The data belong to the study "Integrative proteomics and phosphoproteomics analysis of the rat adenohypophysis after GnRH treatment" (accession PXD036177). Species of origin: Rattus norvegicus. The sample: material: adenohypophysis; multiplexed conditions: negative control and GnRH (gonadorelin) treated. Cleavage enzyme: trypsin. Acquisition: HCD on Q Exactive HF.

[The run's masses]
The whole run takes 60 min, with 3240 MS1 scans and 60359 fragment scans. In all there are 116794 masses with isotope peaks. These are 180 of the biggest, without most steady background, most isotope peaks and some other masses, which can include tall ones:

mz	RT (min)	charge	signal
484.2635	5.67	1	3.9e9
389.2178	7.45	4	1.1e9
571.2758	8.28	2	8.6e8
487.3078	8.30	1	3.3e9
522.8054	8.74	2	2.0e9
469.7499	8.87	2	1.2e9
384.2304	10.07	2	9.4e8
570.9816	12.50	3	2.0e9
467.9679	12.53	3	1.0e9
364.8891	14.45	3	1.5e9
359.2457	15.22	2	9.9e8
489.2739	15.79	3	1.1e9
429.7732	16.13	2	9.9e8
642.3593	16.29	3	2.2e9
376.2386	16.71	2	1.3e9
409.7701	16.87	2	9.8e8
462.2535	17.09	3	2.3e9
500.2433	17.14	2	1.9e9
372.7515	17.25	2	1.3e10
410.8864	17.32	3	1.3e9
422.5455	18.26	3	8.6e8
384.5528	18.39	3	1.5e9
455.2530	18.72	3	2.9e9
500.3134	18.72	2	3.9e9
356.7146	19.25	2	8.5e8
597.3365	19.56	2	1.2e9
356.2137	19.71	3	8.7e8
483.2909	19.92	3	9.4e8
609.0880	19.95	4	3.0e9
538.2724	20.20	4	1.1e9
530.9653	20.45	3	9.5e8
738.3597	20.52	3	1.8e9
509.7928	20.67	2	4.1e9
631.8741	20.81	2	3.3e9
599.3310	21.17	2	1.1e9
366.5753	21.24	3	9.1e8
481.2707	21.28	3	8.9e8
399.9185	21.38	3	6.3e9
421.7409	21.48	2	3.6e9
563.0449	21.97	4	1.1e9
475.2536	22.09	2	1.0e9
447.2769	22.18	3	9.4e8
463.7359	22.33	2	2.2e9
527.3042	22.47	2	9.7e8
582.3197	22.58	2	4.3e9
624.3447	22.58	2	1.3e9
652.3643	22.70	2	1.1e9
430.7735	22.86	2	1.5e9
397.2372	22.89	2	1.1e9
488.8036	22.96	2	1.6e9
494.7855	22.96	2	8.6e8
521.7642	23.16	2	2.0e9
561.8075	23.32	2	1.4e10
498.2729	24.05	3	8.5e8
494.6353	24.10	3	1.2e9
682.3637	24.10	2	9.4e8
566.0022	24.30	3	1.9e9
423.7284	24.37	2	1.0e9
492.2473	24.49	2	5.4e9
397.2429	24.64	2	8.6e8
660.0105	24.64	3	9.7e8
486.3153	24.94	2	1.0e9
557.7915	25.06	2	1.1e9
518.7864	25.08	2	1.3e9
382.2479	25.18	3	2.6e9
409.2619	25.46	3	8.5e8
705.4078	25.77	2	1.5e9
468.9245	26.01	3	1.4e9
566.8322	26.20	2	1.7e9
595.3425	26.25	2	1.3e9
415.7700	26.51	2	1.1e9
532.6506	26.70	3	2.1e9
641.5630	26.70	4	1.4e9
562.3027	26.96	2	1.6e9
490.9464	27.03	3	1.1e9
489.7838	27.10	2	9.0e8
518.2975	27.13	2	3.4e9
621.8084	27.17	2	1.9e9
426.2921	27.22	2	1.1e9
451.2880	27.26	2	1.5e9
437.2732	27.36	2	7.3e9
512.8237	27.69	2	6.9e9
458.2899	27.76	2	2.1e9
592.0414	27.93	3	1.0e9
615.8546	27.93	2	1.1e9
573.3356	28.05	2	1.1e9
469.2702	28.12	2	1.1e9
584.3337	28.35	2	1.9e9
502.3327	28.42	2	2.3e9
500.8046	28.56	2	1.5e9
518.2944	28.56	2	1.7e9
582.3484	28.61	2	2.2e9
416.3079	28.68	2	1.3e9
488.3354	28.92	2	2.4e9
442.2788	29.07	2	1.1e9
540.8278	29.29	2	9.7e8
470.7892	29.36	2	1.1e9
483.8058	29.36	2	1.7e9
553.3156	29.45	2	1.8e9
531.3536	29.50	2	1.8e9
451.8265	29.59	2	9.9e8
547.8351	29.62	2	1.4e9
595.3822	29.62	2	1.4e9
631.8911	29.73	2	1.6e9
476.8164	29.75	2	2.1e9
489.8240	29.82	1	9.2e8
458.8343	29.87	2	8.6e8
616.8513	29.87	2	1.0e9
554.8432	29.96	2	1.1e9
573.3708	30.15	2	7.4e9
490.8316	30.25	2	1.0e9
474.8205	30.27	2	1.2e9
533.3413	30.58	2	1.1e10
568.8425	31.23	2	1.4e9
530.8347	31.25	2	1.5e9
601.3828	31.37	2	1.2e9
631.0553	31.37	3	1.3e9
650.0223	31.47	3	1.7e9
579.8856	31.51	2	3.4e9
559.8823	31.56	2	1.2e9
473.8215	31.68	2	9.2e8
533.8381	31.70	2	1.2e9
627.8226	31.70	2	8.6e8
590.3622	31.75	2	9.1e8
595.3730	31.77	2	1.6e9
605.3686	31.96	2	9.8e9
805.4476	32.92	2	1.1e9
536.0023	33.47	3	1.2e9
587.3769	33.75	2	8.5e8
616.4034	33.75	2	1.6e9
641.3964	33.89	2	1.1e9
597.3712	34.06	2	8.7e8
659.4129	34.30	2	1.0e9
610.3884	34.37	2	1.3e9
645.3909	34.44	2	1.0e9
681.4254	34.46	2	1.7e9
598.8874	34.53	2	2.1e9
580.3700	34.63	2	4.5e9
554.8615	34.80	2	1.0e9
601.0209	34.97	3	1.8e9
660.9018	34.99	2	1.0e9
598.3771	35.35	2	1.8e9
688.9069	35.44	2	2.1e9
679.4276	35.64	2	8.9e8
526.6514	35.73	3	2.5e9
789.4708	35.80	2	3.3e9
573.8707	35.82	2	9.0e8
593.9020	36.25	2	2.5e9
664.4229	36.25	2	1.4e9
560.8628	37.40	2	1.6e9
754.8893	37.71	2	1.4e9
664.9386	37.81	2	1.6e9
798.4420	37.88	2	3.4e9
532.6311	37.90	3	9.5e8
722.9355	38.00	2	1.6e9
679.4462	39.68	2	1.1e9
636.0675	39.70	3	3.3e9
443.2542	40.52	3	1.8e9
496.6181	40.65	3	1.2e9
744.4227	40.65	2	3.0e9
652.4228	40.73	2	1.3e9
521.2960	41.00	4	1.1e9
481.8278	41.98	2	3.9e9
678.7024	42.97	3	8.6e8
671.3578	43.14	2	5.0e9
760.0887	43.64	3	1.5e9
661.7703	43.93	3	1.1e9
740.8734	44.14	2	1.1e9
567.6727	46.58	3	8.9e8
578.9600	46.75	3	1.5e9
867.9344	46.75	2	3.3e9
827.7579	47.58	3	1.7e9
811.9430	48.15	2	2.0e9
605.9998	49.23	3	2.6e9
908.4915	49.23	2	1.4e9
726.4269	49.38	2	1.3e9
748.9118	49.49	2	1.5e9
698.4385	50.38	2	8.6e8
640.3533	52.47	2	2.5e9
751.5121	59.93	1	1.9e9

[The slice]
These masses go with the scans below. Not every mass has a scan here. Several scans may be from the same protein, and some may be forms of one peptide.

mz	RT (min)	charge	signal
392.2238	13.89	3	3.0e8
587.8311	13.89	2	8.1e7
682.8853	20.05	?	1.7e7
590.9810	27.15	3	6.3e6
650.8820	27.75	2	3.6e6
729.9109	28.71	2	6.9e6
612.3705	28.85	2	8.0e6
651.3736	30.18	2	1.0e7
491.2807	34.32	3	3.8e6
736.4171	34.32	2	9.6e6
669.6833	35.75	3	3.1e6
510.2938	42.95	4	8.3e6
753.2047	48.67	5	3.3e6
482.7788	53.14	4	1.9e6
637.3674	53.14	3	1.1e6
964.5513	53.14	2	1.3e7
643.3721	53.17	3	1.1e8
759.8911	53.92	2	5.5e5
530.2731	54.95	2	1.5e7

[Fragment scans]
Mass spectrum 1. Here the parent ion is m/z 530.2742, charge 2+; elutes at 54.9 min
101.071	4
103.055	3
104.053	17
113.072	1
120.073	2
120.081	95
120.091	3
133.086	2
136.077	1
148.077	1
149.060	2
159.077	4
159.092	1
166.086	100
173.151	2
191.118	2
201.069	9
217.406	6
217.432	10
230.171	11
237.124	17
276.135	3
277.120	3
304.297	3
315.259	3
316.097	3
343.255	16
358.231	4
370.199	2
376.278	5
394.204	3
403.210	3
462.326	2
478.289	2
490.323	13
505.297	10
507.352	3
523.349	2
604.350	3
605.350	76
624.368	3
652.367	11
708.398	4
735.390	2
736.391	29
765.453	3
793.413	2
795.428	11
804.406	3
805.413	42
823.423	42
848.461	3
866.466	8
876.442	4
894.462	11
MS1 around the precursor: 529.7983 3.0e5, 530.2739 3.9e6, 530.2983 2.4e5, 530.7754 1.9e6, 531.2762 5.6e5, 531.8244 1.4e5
Peak identities:
104.053	immonium M
120.081	immonium F
148.077	y1-18
159.077	int SA
166.086	y1
230.171	cleaved tag
237.124	y2
315.259	a1
343.255	b1
462.326	a2
490.323	b2
605.350	b3
708.398	a4
736.391	b4
795.428	a5
805.413	b5-18
823.423	b5
866.466	a6
876.442	b6-18
894.462	b6
Rank 1: [+229.1629]-LFDMSAF 98%
From: Dystroglycan 1 (Dag1, F1M8K0)

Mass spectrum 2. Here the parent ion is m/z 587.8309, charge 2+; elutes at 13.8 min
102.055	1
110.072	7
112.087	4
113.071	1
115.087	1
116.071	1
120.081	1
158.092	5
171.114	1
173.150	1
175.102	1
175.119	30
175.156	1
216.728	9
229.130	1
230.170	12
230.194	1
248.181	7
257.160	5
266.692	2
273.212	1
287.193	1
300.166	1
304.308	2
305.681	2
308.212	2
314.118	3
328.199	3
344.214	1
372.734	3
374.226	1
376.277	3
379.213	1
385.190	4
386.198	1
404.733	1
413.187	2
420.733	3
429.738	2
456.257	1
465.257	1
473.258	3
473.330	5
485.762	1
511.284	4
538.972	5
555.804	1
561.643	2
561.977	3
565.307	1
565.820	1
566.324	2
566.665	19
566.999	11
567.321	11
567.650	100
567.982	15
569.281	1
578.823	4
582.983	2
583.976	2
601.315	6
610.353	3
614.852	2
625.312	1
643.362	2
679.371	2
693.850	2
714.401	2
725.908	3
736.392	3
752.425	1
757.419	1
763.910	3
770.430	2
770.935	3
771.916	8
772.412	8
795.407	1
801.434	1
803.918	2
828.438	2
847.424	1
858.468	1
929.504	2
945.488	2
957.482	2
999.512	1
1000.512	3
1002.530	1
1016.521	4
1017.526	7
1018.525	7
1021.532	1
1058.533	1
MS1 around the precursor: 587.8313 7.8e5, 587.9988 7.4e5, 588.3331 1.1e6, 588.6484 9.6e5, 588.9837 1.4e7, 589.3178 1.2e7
Peak identities:
110.072	immonium H
112.087	immonium R-17
120.081	immonium F
158.092	y1-17
175.119	y1
229.130	y2-17
230.170	cleaved tag
287.193	b1
300.166	y3-17
305.681	b4^2+
374.226	b2
379.213	b5^2+
420.733	b6-18^2+
429.738	b6^2+
456.257	b7-18^2+
465.257	b7^2+
511.284	b3
565.307	y5
578.823	precursor-18^2+
610.353	b4
757.419	b5
801.434	y7
858.468	b6
929.504	b7
Rank 1: [+229.1629]-GSHVFTAAR 99%
From: Lupus La protein homolog (Ssb, P38656)

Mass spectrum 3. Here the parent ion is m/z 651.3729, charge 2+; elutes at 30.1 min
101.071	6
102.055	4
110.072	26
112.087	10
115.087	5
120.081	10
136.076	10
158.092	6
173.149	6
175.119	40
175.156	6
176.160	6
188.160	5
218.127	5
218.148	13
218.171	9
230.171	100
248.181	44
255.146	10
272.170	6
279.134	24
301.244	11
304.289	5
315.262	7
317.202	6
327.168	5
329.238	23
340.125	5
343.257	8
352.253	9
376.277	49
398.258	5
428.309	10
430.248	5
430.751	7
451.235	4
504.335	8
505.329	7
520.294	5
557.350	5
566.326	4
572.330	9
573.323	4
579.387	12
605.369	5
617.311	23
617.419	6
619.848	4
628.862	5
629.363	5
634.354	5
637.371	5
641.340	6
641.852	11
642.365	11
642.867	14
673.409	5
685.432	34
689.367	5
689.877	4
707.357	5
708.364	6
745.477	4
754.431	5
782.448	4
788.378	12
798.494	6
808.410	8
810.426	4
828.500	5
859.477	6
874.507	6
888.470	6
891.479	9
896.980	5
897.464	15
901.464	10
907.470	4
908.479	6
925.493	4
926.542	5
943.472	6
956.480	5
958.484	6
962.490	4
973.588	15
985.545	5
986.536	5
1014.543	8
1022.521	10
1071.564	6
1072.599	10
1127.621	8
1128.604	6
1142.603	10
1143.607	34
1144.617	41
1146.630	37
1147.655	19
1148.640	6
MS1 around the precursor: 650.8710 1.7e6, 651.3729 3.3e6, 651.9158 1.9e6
Peak identities:
112.087	immonium R-17
158.092	y1-17
175.119	y1
230.171	cleaved tag
317.202	b1
617.311	b4
642.365	precursor-18^2+
642.867	precursor-17^2+
685.432	y6
788.378	b6
901.464	b7
985.545	y9
1014.543	b8
1127.621	b9
Rank 1: [+229.1629]-SANN[+0.9840]GNLLLR 90%; [+229.1629]-SAN[+0.9840]NGNLLLR 5%
From: Lupus La protein homolog (Ssb, P38656)

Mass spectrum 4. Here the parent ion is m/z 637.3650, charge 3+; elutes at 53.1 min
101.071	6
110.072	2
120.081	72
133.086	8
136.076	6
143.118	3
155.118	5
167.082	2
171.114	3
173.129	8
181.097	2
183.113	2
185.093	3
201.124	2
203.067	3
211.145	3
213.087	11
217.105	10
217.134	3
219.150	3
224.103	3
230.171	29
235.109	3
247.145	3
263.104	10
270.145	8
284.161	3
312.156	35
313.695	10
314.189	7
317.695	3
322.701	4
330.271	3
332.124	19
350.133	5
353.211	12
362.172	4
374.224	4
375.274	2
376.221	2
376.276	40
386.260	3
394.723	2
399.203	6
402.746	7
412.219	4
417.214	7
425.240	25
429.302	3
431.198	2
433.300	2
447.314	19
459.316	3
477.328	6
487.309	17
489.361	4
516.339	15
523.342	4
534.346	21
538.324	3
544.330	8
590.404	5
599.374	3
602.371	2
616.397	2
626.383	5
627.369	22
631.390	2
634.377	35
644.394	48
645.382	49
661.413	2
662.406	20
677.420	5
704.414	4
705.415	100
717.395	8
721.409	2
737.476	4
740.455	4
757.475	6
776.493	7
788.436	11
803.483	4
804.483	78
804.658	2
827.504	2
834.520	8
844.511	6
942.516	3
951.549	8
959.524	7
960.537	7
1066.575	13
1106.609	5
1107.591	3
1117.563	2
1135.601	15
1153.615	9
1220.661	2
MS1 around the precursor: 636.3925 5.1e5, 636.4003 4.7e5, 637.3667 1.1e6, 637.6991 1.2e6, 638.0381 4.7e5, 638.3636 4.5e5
Peak identities: nothing assigned
Rank 1: no reliable match

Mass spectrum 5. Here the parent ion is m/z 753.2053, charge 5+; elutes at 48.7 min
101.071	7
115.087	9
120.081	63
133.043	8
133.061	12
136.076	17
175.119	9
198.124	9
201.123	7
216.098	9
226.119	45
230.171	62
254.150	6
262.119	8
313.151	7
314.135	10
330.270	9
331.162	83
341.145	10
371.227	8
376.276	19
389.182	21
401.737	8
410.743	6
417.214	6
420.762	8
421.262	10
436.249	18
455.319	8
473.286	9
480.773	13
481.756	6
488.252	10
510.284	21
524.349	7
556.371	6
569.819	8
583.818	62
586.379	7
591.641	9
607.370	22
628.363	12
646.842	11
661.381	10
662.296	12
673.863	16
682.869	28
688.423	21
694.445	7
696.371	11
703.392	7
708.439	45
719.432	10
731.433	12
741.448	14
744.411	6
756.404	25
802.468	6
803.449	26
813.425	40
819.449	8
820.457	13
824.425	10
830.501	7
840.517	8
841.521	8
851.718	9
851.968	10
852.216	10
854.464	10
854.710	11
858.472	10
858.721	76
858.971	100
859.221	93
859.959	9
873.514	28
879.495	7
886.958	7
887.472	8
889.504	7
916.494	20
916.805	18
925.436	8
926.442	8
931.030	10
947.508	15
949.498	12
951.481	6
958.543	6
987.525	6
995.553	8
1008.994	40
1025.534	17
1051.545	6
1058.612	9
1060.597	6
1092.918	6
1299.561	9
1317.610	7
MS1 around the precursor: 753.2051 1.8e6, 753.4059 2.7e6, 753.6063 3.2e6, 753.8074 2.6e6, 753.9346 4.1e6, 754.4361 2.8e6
Peak identities:
101.071	immonium Q
120.081	immonium F
216.098	y2-18
230.171	cleaved tag
313.151	y3-18
314.135	y3-17
331.162	y3
510.284	b5^2+
583.818	b6^2+
586.379	int LDK[+229.1629]
662.296	b4
673.863	b8-18^2+
682.869	b8^2+
688.423	y4
731.433	int PK[+229.1629]FE
756.404	b9^2+
803.449	y5
813.425	b10^2+
830.501	int PK[+229.1629]FEV
873.514	y11^2+
886.958	b11^2+
931.030	y12^2+
949.498	b18^3+
951.481	b12^2+
995.553	y13^2+
1008.994	b13^2+
1025.534	b20^3+
Rank 1: [+229.1629]-GEMDK[+229.1629]FPTFNFEDPK[+229.1629]FEVLDK[+229.1629]PQS 99%
From: ATP synthase peripheral stalk subunit F6, mitochondrial (Atp5pf, P21571)

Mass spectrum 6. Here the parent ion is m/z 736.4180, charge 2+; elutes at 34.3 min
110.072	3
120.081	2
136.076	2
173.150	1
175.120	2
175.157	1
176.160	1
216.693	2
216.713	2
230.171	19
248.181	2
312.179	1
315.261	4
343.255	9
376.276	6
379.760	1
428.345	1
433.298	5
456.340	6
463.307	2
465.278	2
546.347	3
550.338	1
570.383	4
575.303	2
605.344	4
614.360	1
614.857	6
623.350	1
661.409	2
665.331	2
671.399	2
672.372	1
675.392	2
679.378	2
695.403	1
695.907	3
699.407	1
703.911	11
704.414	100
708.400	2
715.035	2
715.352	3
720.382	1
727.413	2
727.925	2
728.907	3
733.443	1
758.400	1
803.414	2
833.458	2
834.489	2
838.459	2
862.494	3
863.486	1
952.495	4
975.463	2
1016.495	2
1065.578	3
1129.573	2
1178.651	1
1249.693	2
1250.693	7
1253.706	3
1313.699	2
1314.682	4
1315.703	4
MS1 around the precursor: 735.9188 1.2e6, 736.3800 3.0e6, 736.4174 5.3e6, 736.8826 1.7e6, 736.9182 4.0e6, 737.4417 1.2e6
Peak identities:
136.076	immonium Y
230.171	cleaved tag
315.261	a1
343.255	b1
376.276	y1
428.345	a2
456.340	b2
463.307	y2
546.347	y3-64
570.383	b3
675.392	y4-64
704.414	precursor-64^2+
727.413	precursor-18^2+
733.443	b4
834.489	a5
862.494	b5
952.495	y6-64
1016.495	y6
1065.578	y7-64
1129.573	y7
Rank 1: [+229.1629]-LINYEM[+15.9949]SK[+229.1629] 90%
From: Mitochondrial pyruvate carrier 1 (Mpc1, P63031)

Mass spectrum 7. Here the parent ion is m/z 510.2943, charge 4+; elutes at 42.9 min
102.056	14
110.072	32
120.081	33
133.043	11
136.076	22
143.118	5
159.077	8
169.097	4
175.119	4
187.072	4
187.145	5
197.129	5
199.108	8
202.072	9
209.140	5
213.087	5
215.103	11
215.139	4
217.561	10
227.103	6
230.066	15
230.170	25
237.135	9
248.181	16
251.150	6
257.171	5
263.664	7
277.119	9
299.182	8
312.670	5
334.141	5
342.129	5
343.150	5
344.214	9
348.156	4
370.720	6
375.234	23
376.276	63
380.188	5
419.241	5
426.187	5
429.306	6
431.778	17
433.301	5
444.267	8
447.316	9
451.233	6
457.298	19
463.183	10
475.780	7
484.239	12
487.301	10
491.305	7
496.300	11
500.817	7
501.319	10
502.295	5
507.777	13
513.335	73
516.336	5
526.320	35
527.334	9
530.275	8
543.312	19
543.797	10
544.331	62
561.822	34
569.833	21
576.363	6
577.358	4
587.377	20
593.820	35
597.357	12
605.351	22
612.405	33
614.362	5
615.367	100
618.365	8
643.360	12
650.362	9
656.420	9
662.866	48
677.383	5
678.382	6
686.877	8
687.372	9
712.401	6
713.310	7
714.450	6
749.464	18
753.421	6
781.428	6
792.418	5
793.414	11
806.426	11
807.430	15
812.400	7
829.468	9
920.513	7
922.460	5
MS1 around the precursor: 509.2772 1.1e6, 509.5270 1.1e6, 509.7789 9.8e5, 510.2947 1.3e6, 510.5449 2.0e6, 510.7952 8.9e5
Peak identities:
102.056	immonium E
110.072	immonium H
120.081	immonium F
159.077	int SA
187.072	int DA
209.140	int HV-28
215.103	int VD
230.170	cleaved tag
237.135	int HV
251.150	int IH
257.171	y2^2+
277.119	int FE
334.141	int DAF
344.214	b2
348.156	int AFE
375.234	y4^2+
376.276	y1
429.306	a3
431.778	y5^2+
457.298	b3
463.183	int DAFE
496.300	y6^2+
513.335	y2
516.336	a4
526.320	b4-18
544.331	b4
569.833	y7^2+
587.377	a5
597.357	b5-18
605.351	y8^2+
612.405	y3
615.367	b5
662.866	y9^2+
712.401	y10^2+
749.464	y4
829.468	b7
Rank 1: [+229.1629]-GGLSAVDAFEIHVHK[+229.1629] 99%
From: Dystroglycan 1 (Dag1, F1M8K0)

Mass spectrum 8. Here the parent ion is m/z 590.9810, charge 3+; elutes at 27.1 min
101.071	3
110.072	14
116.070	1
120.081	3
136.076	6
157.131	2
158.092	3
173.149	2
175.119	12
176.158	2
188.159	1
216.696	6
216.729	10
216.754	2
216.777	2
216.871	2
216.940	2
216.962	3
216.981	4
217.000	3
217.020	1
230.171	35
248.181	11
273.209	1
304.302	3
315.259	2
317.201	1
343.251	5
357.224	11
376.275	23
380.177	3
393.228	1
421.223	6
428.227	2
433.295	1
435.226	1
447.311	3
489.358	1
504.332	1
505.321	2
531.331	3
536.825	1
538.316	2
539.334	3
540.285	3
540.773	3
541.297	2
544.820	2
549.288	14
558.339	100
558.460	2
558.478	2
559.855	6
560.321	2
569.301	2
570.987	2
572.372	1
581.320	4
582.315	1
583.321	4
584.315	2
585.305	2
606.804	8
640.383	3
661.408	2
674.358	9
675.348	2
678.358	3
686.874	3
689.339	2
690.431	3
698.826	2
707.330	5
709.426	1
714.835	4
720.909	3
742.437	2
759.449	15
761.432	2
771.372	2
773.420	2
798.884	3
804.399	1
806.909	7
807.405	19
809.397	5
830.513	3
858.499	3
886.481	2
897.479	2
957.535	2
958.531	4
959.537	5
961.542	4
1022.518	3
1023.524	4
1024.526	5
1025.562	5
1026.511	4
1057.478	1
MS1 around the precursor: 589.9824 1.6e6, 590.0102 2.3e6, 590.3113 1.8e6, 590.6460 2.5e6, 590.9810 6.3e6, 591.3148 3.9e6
Peak identities:
101.071	immonium Q
230.171	cleaved tag
315.259	a1
343.251	b1
376.275	y1
531.331	a3
540.285	y7-18^2+
540.773	y7-17^2+
549.288	y7^2+
585.305	precursor-17^3+
606.804	y8^2+
674.358	b4
690.431	y4
714.835	y10^2+
Rank 1: [+229.1629]-ITDDQQESLNK[+229.1629] and a sodium ion in place of a proton (+21.982 Da), position not fixed by the fragments 90%
From: Lupus La protein homolog (Ssb, P38656)

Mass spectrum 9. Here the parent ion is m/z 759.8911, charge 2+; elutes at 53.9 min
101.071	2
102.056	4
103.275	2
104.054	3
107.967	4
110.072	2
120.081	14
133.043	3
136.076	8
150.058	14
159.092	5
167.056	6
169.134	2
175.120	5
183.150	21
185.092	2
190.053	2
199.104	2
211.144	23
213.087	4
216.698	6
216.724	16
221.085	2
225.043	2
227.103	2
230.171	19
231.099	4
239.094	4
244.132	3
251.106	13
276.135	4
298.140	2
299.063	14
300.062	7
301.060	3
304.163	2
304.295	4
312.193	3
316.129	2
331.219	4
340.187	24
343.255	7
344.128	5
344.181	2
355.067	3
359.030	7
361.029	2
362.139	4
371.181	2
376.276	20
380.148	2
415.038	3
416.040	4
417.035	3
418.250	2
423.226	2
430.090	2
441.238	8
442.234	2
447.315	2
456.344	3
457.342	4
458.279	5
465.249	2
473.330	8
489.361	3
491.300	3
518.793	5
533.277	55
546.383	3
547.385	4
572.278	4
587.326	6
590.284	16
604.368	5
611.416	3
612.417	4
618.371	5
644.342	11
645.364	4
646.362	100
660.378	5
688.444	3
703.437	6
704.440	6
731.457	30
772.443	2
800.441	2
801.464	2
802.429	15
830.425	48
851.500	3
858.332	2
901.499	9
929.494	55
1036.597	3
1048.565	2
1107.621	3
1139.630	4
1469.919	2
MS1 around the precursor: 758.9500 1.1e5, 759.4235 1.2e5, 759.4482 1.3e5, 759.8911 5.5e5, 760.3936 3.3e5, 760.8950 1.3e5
Peak identities:
102.056	immonium E
104.054	immonium M
150.058	y1
159.092	immonium W
230.171	cleaved tag
251.106	y2
340.187	int PLE
343.255	b1
344.181	int LET
362.139	y3-18
380.148	y3
441.238	int PLET
458.279	b2
572.278	y5-18
587.326	b3
590.284	y5
644.342	b4
802.429	a5
830.425	b5
901.499	a6
929.494	b6
1139.630	b8
Rank 1: [+229.1629]-LDEGWVPLETM 99%
From: Lupus La protein homolog (Ssb, P38656)

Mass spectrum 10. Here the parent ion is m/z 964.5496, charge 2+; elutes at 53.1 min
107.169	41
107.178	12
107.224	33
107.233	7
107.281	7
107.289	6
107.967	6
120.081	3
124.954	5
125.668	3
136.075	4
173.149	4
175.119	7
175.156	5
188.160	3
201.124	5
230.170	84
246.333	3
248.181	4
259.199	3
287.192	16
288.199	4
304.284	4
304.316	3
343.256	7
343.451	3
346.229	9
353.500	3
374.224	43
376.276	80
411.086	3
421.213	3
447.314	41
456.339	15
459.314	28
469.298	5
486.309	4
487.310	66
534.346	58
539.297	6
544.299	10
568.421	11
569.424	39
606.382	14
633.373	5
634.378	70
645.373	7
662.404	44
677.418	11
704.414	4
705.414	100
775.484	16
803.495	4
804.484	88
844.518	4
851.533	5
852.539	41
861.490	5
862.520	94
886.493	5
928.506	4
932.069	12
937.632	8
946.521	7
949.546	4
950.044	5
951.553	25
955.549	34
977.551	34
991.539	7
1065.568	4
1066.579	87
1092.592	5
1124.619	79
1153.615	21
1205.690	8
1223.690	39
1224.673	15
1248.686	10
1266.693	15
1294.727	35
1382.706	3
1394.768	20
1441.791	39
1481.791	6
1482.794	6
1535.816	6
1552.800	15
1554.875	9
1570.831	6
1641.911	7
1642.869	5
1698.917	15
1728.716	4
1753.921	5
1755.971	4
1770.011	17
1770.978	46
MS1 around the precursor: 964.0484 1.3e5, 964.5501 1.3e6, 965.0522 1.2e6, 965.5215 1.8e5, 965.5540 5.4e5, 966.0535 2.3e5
Peak identities:
120.081	immonium F
201.124	int SI
230.170	cleaved tag
259.199	a1
287.192	b1
346.229	a2
374.224	b2
376.276	y1
447.314	y2
459.314	a3
469.298	b3-18
487.310	b3
534.346	y3
606.382	a4
634.378	b4
645.373	y4-17
662.404	y4
677.418	a5
705.414	b5
775.484	y5
804.484	b6
844.518	y6-18
862.520	y6
951.553	b7
955.549	precursor-18^2+
977.551	y7
1066.579	b8
1124.619	y8
1153.615	b9
1223.690	y9
1248.686	b10-18
1266.693	b10
1294.727	y10
1394.768	b11
1441.791	y11
1481.791	b12
1482.794	b12 iso1
1554.875	y12
1641.911	y13
Rank 1: [+229.1629]-GSIFAVFDSIQSAK[+229.1629] 99%
From: Lupus La protein homolog (Ssb, P38656)

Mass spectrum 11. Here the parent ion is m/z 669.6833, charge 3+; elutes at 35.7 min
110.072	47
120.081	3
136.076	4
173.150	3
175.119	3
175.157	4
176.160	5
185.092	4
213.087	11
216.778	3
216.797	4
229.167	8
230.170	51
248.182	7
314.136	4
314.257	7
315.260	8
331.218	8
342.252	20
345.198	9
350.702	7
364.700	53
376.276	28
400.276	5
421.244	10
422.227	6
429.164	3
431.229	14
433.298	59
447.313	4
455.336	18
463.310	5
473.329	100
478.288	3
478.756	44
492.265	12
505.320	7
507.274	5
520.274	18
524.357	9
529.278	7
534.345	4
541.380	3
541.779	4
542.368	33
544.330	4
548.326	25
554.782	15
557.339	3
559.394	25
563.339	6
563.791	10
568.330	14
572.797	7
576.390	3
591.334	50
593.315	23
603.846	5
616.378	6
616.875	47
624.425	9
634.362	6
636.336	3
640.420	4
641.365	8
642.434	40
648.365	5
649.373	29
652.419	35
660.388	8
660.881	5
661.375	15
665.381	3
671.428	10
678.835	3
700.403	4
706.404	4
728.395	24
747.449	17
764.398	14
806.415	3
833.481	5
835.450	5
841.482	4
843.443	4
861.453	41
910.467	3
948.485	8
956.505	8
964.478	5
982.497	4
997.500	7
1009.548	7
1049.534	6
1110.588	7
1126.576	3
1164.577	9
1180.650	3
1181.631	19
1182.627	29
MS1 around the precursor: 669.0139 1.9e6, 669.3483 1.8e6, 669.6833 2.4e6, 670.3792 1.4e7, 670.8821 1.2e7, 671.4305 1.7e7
Peak identities:
110.072	immonium H
120.081	immonium F
185.092	int SP
213.087	int PD
230.170	cleaved tag
314.136	int PDT
345.198	b1
364.700	b4^2+
376.276	y1
421.244	b5^2+
422.227	y6-18^2+
429.164	int PDTN[+0.9840]
431.229	y6^2+
433.298	y2
478.756	b6^2+
492.265	b2
520.274	b7-18^2+
529.278	b7^2+
548.326	y3
563.339	a3
563.791	b8-18^2+
572.797	b8^2+
591.334	b3
649.373	y4
678.835	b10^2+
700.403	a4
728.395	b4
764.398	y5
841.482	b5
843.443	y6-18
861.453	y6
948.485	y7
956.505	b6
1049.534	y8
1126.576	b8-18
Rank 1: [+229.1629]-DFVHLDTSPDTN[+0.9840]GK[+229.1629] picked at isotope +2 90%
From: Interferon regulatory factor 3 (Irf3, F7EXX5)

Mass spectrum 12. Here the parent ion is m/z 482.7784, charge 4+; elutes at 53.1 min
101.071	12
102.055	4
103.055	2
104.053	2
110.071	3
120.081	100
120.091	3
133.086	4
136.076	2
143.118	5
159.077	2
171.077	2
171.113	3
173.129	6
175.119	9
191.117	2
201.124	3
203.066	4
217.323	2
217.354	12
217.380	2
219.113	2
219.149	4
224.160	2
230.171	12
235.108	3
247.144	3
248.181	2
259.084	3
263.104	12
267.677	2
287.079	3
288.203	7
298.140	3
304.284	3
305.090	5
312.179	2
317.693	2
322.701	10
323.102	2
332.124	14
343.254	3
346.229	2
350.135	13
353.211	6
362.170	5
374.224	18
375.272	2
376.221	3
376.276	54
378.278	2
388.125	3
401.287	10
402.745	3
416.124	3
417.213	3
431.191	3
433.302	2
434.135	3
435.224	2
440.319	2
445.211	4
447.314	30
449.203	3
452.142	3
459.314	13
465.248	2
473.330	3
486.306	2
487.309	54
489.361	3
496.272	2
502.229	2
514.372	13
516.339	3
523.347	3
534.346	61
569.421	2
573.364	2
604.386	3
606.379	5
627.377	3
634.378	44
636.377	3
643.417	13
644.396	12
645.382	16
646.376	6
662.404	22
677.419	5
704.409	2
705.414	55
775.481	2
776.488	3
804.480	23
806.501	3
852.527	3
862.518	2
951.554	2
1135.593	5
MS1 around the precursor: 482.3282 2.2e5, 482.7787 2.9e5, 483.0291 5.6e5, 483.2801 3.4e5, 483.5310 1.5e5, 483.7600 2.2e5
Same neutral mass as scan 10, at another charge and at about the same time. Shared peaks include scan 10's b6, b7, y1, y2, y3, y4, y5 and y6.
Peak identities:
101.071	immonium Q
120.081	immonium F
143.118	int AV-28
159.077	int SA
171.113	int AV
173.129	int SI-28
191.117	int FA-28
201.124	int SI
203.066	int DS
219.113	int FA
219.149	int VF-28
224.160	y2^2+
230.171	cleaved tag
235.108	int FD-28
247.144	int VF
263.104	int FD
267.677	y3^2+
322.701	y4-18^2+
332.124	int FDS-18
346.229	a2
350.135	int FDS
362.170	int VFD
374.224	b2
376.276	y1
447.314	y2
449.203	int VFDS
459.314	a3
465.248	int FAVF
487.309	b3
516.339	y3-18
534.346	y3
606.379	a4
634.378	b4
644.396	y4-18
645.382	y4-17
662.404	y4
677.419	a5
705.414	b5
775.481	y5
776.488	a6
804.480	b6
862.518	y6
951.554	b7
1135.593	b9-18
Rank 1: [+229.1629]-GSIFAVFDSIQSAK[+229.1629] 99%
From: Lupus La protein homolog (Ssb, P38656)

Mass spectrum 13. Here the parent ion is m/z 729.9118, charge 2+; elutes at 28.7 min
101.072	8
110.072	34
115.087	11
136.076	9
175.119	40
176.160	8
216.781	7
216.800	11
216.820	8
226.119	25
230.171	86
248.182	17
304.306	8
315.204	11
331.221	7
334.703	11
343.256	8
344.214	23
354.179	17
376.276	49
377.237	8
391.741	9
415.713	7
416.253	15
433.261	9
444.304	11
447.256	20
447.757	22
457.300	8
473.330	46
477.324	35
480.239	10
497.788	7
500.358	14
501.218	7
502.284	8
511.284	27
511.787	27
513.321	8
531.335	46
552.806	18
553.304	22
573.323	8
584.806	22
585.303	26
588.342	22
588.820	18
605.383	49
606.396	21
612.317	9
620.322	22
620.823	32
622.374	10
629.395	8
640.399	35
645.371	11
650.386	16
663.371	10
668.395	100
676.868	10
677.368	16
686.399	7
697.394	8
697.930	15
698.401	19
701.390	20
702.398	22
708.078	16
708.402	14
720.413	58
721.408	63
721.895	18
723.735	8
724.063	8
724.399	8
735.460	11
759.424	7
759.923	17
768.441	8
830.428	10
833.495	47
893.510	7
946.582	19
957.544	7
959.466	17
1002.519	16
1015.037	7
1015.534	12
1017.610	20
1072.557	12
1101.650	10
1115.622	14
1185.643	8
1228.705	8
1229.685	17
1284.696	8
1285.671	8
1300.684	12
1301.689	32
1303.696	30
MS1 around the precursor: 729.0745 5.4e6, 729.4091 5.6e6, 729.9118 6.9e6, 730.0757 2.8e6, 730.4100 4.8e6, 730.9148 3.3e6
Peak identities:
101.072	immonium Q
175.119	y1
230.171	cleaved tag
315.204	y5^2+
344.214	b1
500.358	y4
502.284	b3
573.323	b4
629.395	y5
701.390	b5
721.408	precursor-17^2+
830.428	b6
957.544	y8
959.466	b7
1072.557	b8
1115.622	y10
1185.643	b9
1284.696	b10
Rank 1: [+229.1629]-NSAAQEELLVR 90%
From: Glucose-fructose oxidoreductase domain-containing protein 2 (Gfod2, F7EU20)
Looks chimeric with: [+229.1629]-TLSHPQQM[+15.9949]ALLDQTK[+229.1629] (3+), giving y1 376.276, b2 444.304, y2 477.324, b3 531.335, y3 605.383, b4 668.395, y4 720.413, y5 833.495, b6 893.510, y6 946.582

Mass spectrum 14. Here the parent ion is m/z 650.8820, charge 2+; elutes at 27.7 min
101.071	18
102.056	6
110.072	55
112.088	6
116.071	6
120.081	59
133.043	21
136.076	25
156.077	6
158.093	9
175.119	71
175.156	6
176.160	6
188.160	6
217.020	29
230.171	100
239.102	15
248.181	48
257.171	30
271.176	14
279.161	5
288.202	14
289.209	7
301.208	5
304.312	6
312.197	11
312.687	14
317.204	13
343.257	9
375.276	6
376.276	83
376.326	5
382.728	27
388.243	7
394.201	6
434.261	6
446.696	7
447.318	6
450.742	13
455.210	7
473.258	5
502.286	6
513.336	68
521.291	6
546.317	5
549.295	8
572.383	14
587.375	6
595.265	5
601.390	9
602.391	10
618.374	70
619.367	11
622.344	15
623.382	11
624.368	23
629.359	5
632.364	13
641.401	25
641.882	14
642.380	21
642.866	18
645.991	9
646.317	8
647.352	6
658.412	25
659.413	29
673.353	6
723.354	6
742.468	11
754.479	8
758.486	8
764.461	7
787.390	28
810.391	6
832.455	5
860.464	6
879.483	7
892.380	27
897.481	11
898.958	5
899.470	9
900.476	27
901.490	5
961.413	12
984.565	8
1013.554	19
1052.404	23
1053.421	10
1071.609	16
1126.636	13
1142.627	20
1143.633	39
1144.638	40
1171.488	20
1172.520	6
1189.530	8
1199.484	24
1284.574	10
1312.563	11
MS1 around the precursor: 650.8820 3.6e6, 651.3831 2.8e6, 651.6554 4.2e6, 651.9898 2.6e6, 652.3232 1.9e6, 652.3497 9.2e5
Relative to scan 3, the neutral mass is about 0.98 Da lighter. Shared peaks include scan 3's b1 and y1. Moved by the same mass: scan 3's b6 to 787.390, b7 to 900.476, b8 to 1013.554, b9 to 1126.636, y9 to 984.565.
Peak identities:
112.088	immonium R-17
158.093	y1-17
175.119	y1
230.171	cleaved tag
271.176	y2-17
288.202	y2
289.209	a1
317.204	b1
388.243	b2
502.286	b3
641.882	precursor-18^2+
642.380	precursor-18^2+ iso1
673.353	b5
787.390	b6
900.476	b7
984.565	y9
1013.554	b8
1126.636	b9
Rank 1: [+229.1629]-SANNGNLLLR 90%
From: Lupus La protein homolog (Ssb, P38656)

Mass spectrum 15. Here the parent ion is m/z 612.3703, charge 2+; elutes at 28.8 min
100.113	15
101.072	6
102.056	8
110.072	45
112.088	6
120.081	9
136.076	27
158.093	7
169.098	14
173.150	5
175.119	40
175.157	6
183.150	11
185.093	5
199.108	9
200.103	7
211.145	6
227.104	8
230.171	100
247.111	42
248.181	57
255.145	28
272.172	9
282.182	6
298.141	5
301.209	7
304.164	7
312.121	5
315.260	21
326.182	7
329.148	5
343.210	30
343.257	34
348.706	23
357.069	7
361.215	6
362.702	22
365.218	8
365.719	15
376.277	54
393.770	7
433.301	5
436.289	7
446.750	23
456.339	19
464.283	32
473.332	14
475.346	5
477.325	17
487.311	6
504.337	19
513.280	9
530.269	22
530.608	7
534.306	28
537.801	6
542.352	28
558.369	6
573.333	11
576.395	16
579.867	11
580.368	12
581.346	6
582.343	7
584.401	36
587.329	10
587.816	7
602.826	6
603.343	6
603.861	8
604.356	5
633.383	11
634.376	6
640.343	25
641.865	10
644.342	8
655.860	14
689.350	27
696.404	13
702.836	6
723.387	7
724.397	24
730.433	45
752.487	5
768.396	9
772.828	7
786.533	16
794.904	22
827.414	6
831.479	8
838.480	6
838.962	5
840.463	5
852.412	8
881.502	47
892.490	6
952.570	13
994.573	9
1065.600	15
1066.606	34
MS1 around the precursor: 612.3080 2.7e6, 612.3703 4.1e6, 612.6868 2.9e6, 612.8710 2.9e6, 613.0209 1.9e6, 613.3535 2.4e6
Peak identities:
101.072	immonium Q
102.056	immonium E
112.088	immonium R-17
158.093	y1-17
175.119	y1
230.171	cleaved tag
255.145	y2-17
272.172	y2
315.260	a1
326.182	y3-17
343.210	y3
343.257	b1
456.339	b2
584.401	b3
603.861	precursor-17^2+
640.343	y6
752.487	b5
768.396	y7
952.570	b7
Rank 1: [+229.1629]-ILQPAEAPR 99%
From: MORC family CW-type zinc finger 2 (Morc2, A0A0G2JWF7)
Looks chimeric with: [+229.1629]-PHPYPALTPEQK[+229.1629] (3+), giving y1 376.277, b2 464.283, y2 504.337, y3 633.383, b4 724.397, y4 730.433, y5 831.479, b6 892.490

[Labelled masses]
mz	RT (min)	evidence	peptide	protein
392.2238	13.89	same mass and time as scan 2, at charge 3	[+229.1629]-GSHVFTAAR	Ssb
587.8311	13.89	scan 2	[+229.1629]-GSHVFTAAR	Ssb
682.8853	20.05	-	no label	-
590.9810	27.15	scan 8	[+229.1629]-ITDDQQESLNK[+229.1629], carrying a sodium ion in place of a proton (+21.982 Da) at an undetermined site	Ssb
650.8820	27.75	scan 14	[+229.1629]-SANNGNLLLR	Ssb
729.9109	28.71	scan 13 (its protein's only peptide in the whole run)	[+229.1629]-NSAAQEELLVR	Gfod2 (rests on one peptide)
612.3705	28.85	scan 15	[+229.1629]-ILQPAEAPR	Morc2
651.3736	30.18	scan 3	[+229.1629]-SANN[+0.9840]GNLLLR (site uncertain)	Ssb
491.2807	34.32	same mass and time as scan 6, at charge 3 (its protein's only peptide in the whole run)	[+229.1629]-LINYEM[+15.9949]SK[+229.1629]	Mpc1 (rests on one peptide)
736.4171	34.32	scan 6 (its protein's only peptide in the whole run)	[+229.1629]-LINYEM[+15.9949]SK[+229.1629]	Mpc1 (rests on one peptide)
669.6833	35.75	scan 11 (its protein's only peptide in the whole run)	[+229.1629]-DFVHLDTSPDTN[+0.9840]GK[+229.1629] picked at isotope +2	Irf3 (rests on one peptide)
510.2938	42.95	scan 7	[+229.1629]-GGLSAVDAFEIHVHK[+229.1629]	Dag1
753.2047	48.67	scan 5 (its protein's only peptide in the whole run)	[+229.1629]-GEMDK[+229.1629]FPTFNFEDPK[+229.1629]FEVLDK[+229.1629]PQS	Atp5pf (rests on one peptide)
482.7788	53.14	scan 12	[+229.1629]-GSIFAVFDSIQSAK[+229.1629]	Ssb
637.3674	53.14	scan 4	no label	-
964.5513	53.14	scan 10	[+229.1629]-GSIFAVFDSIQSAK[+229.1629]	Ssb
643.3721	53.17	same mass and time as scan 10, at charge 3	[+229.1629]-GSIFAVFDSIQSAK[+229.1629]	Ssb
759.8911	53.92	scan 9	[+229.1629]-LDEGWVPLETM	Ssb
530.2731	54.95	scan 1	[+229.1629]-LFDMSAF	Dag1

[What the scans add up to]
- Scans 1 and 7: 2 peptides of Dystroglycan 1 (Dag1, F1M8K0). These scans cover residues 233-239 and 581-595 of its 893 residues.
- Scans 2, 3, 8, 9, 10, 12 and 14: 5 peptides of Lupus La protein homolog (Ssb, P38656). These scans cover residues 42-52, 152-165, 287-296, 317-327 and 341-349 of its 415 residues.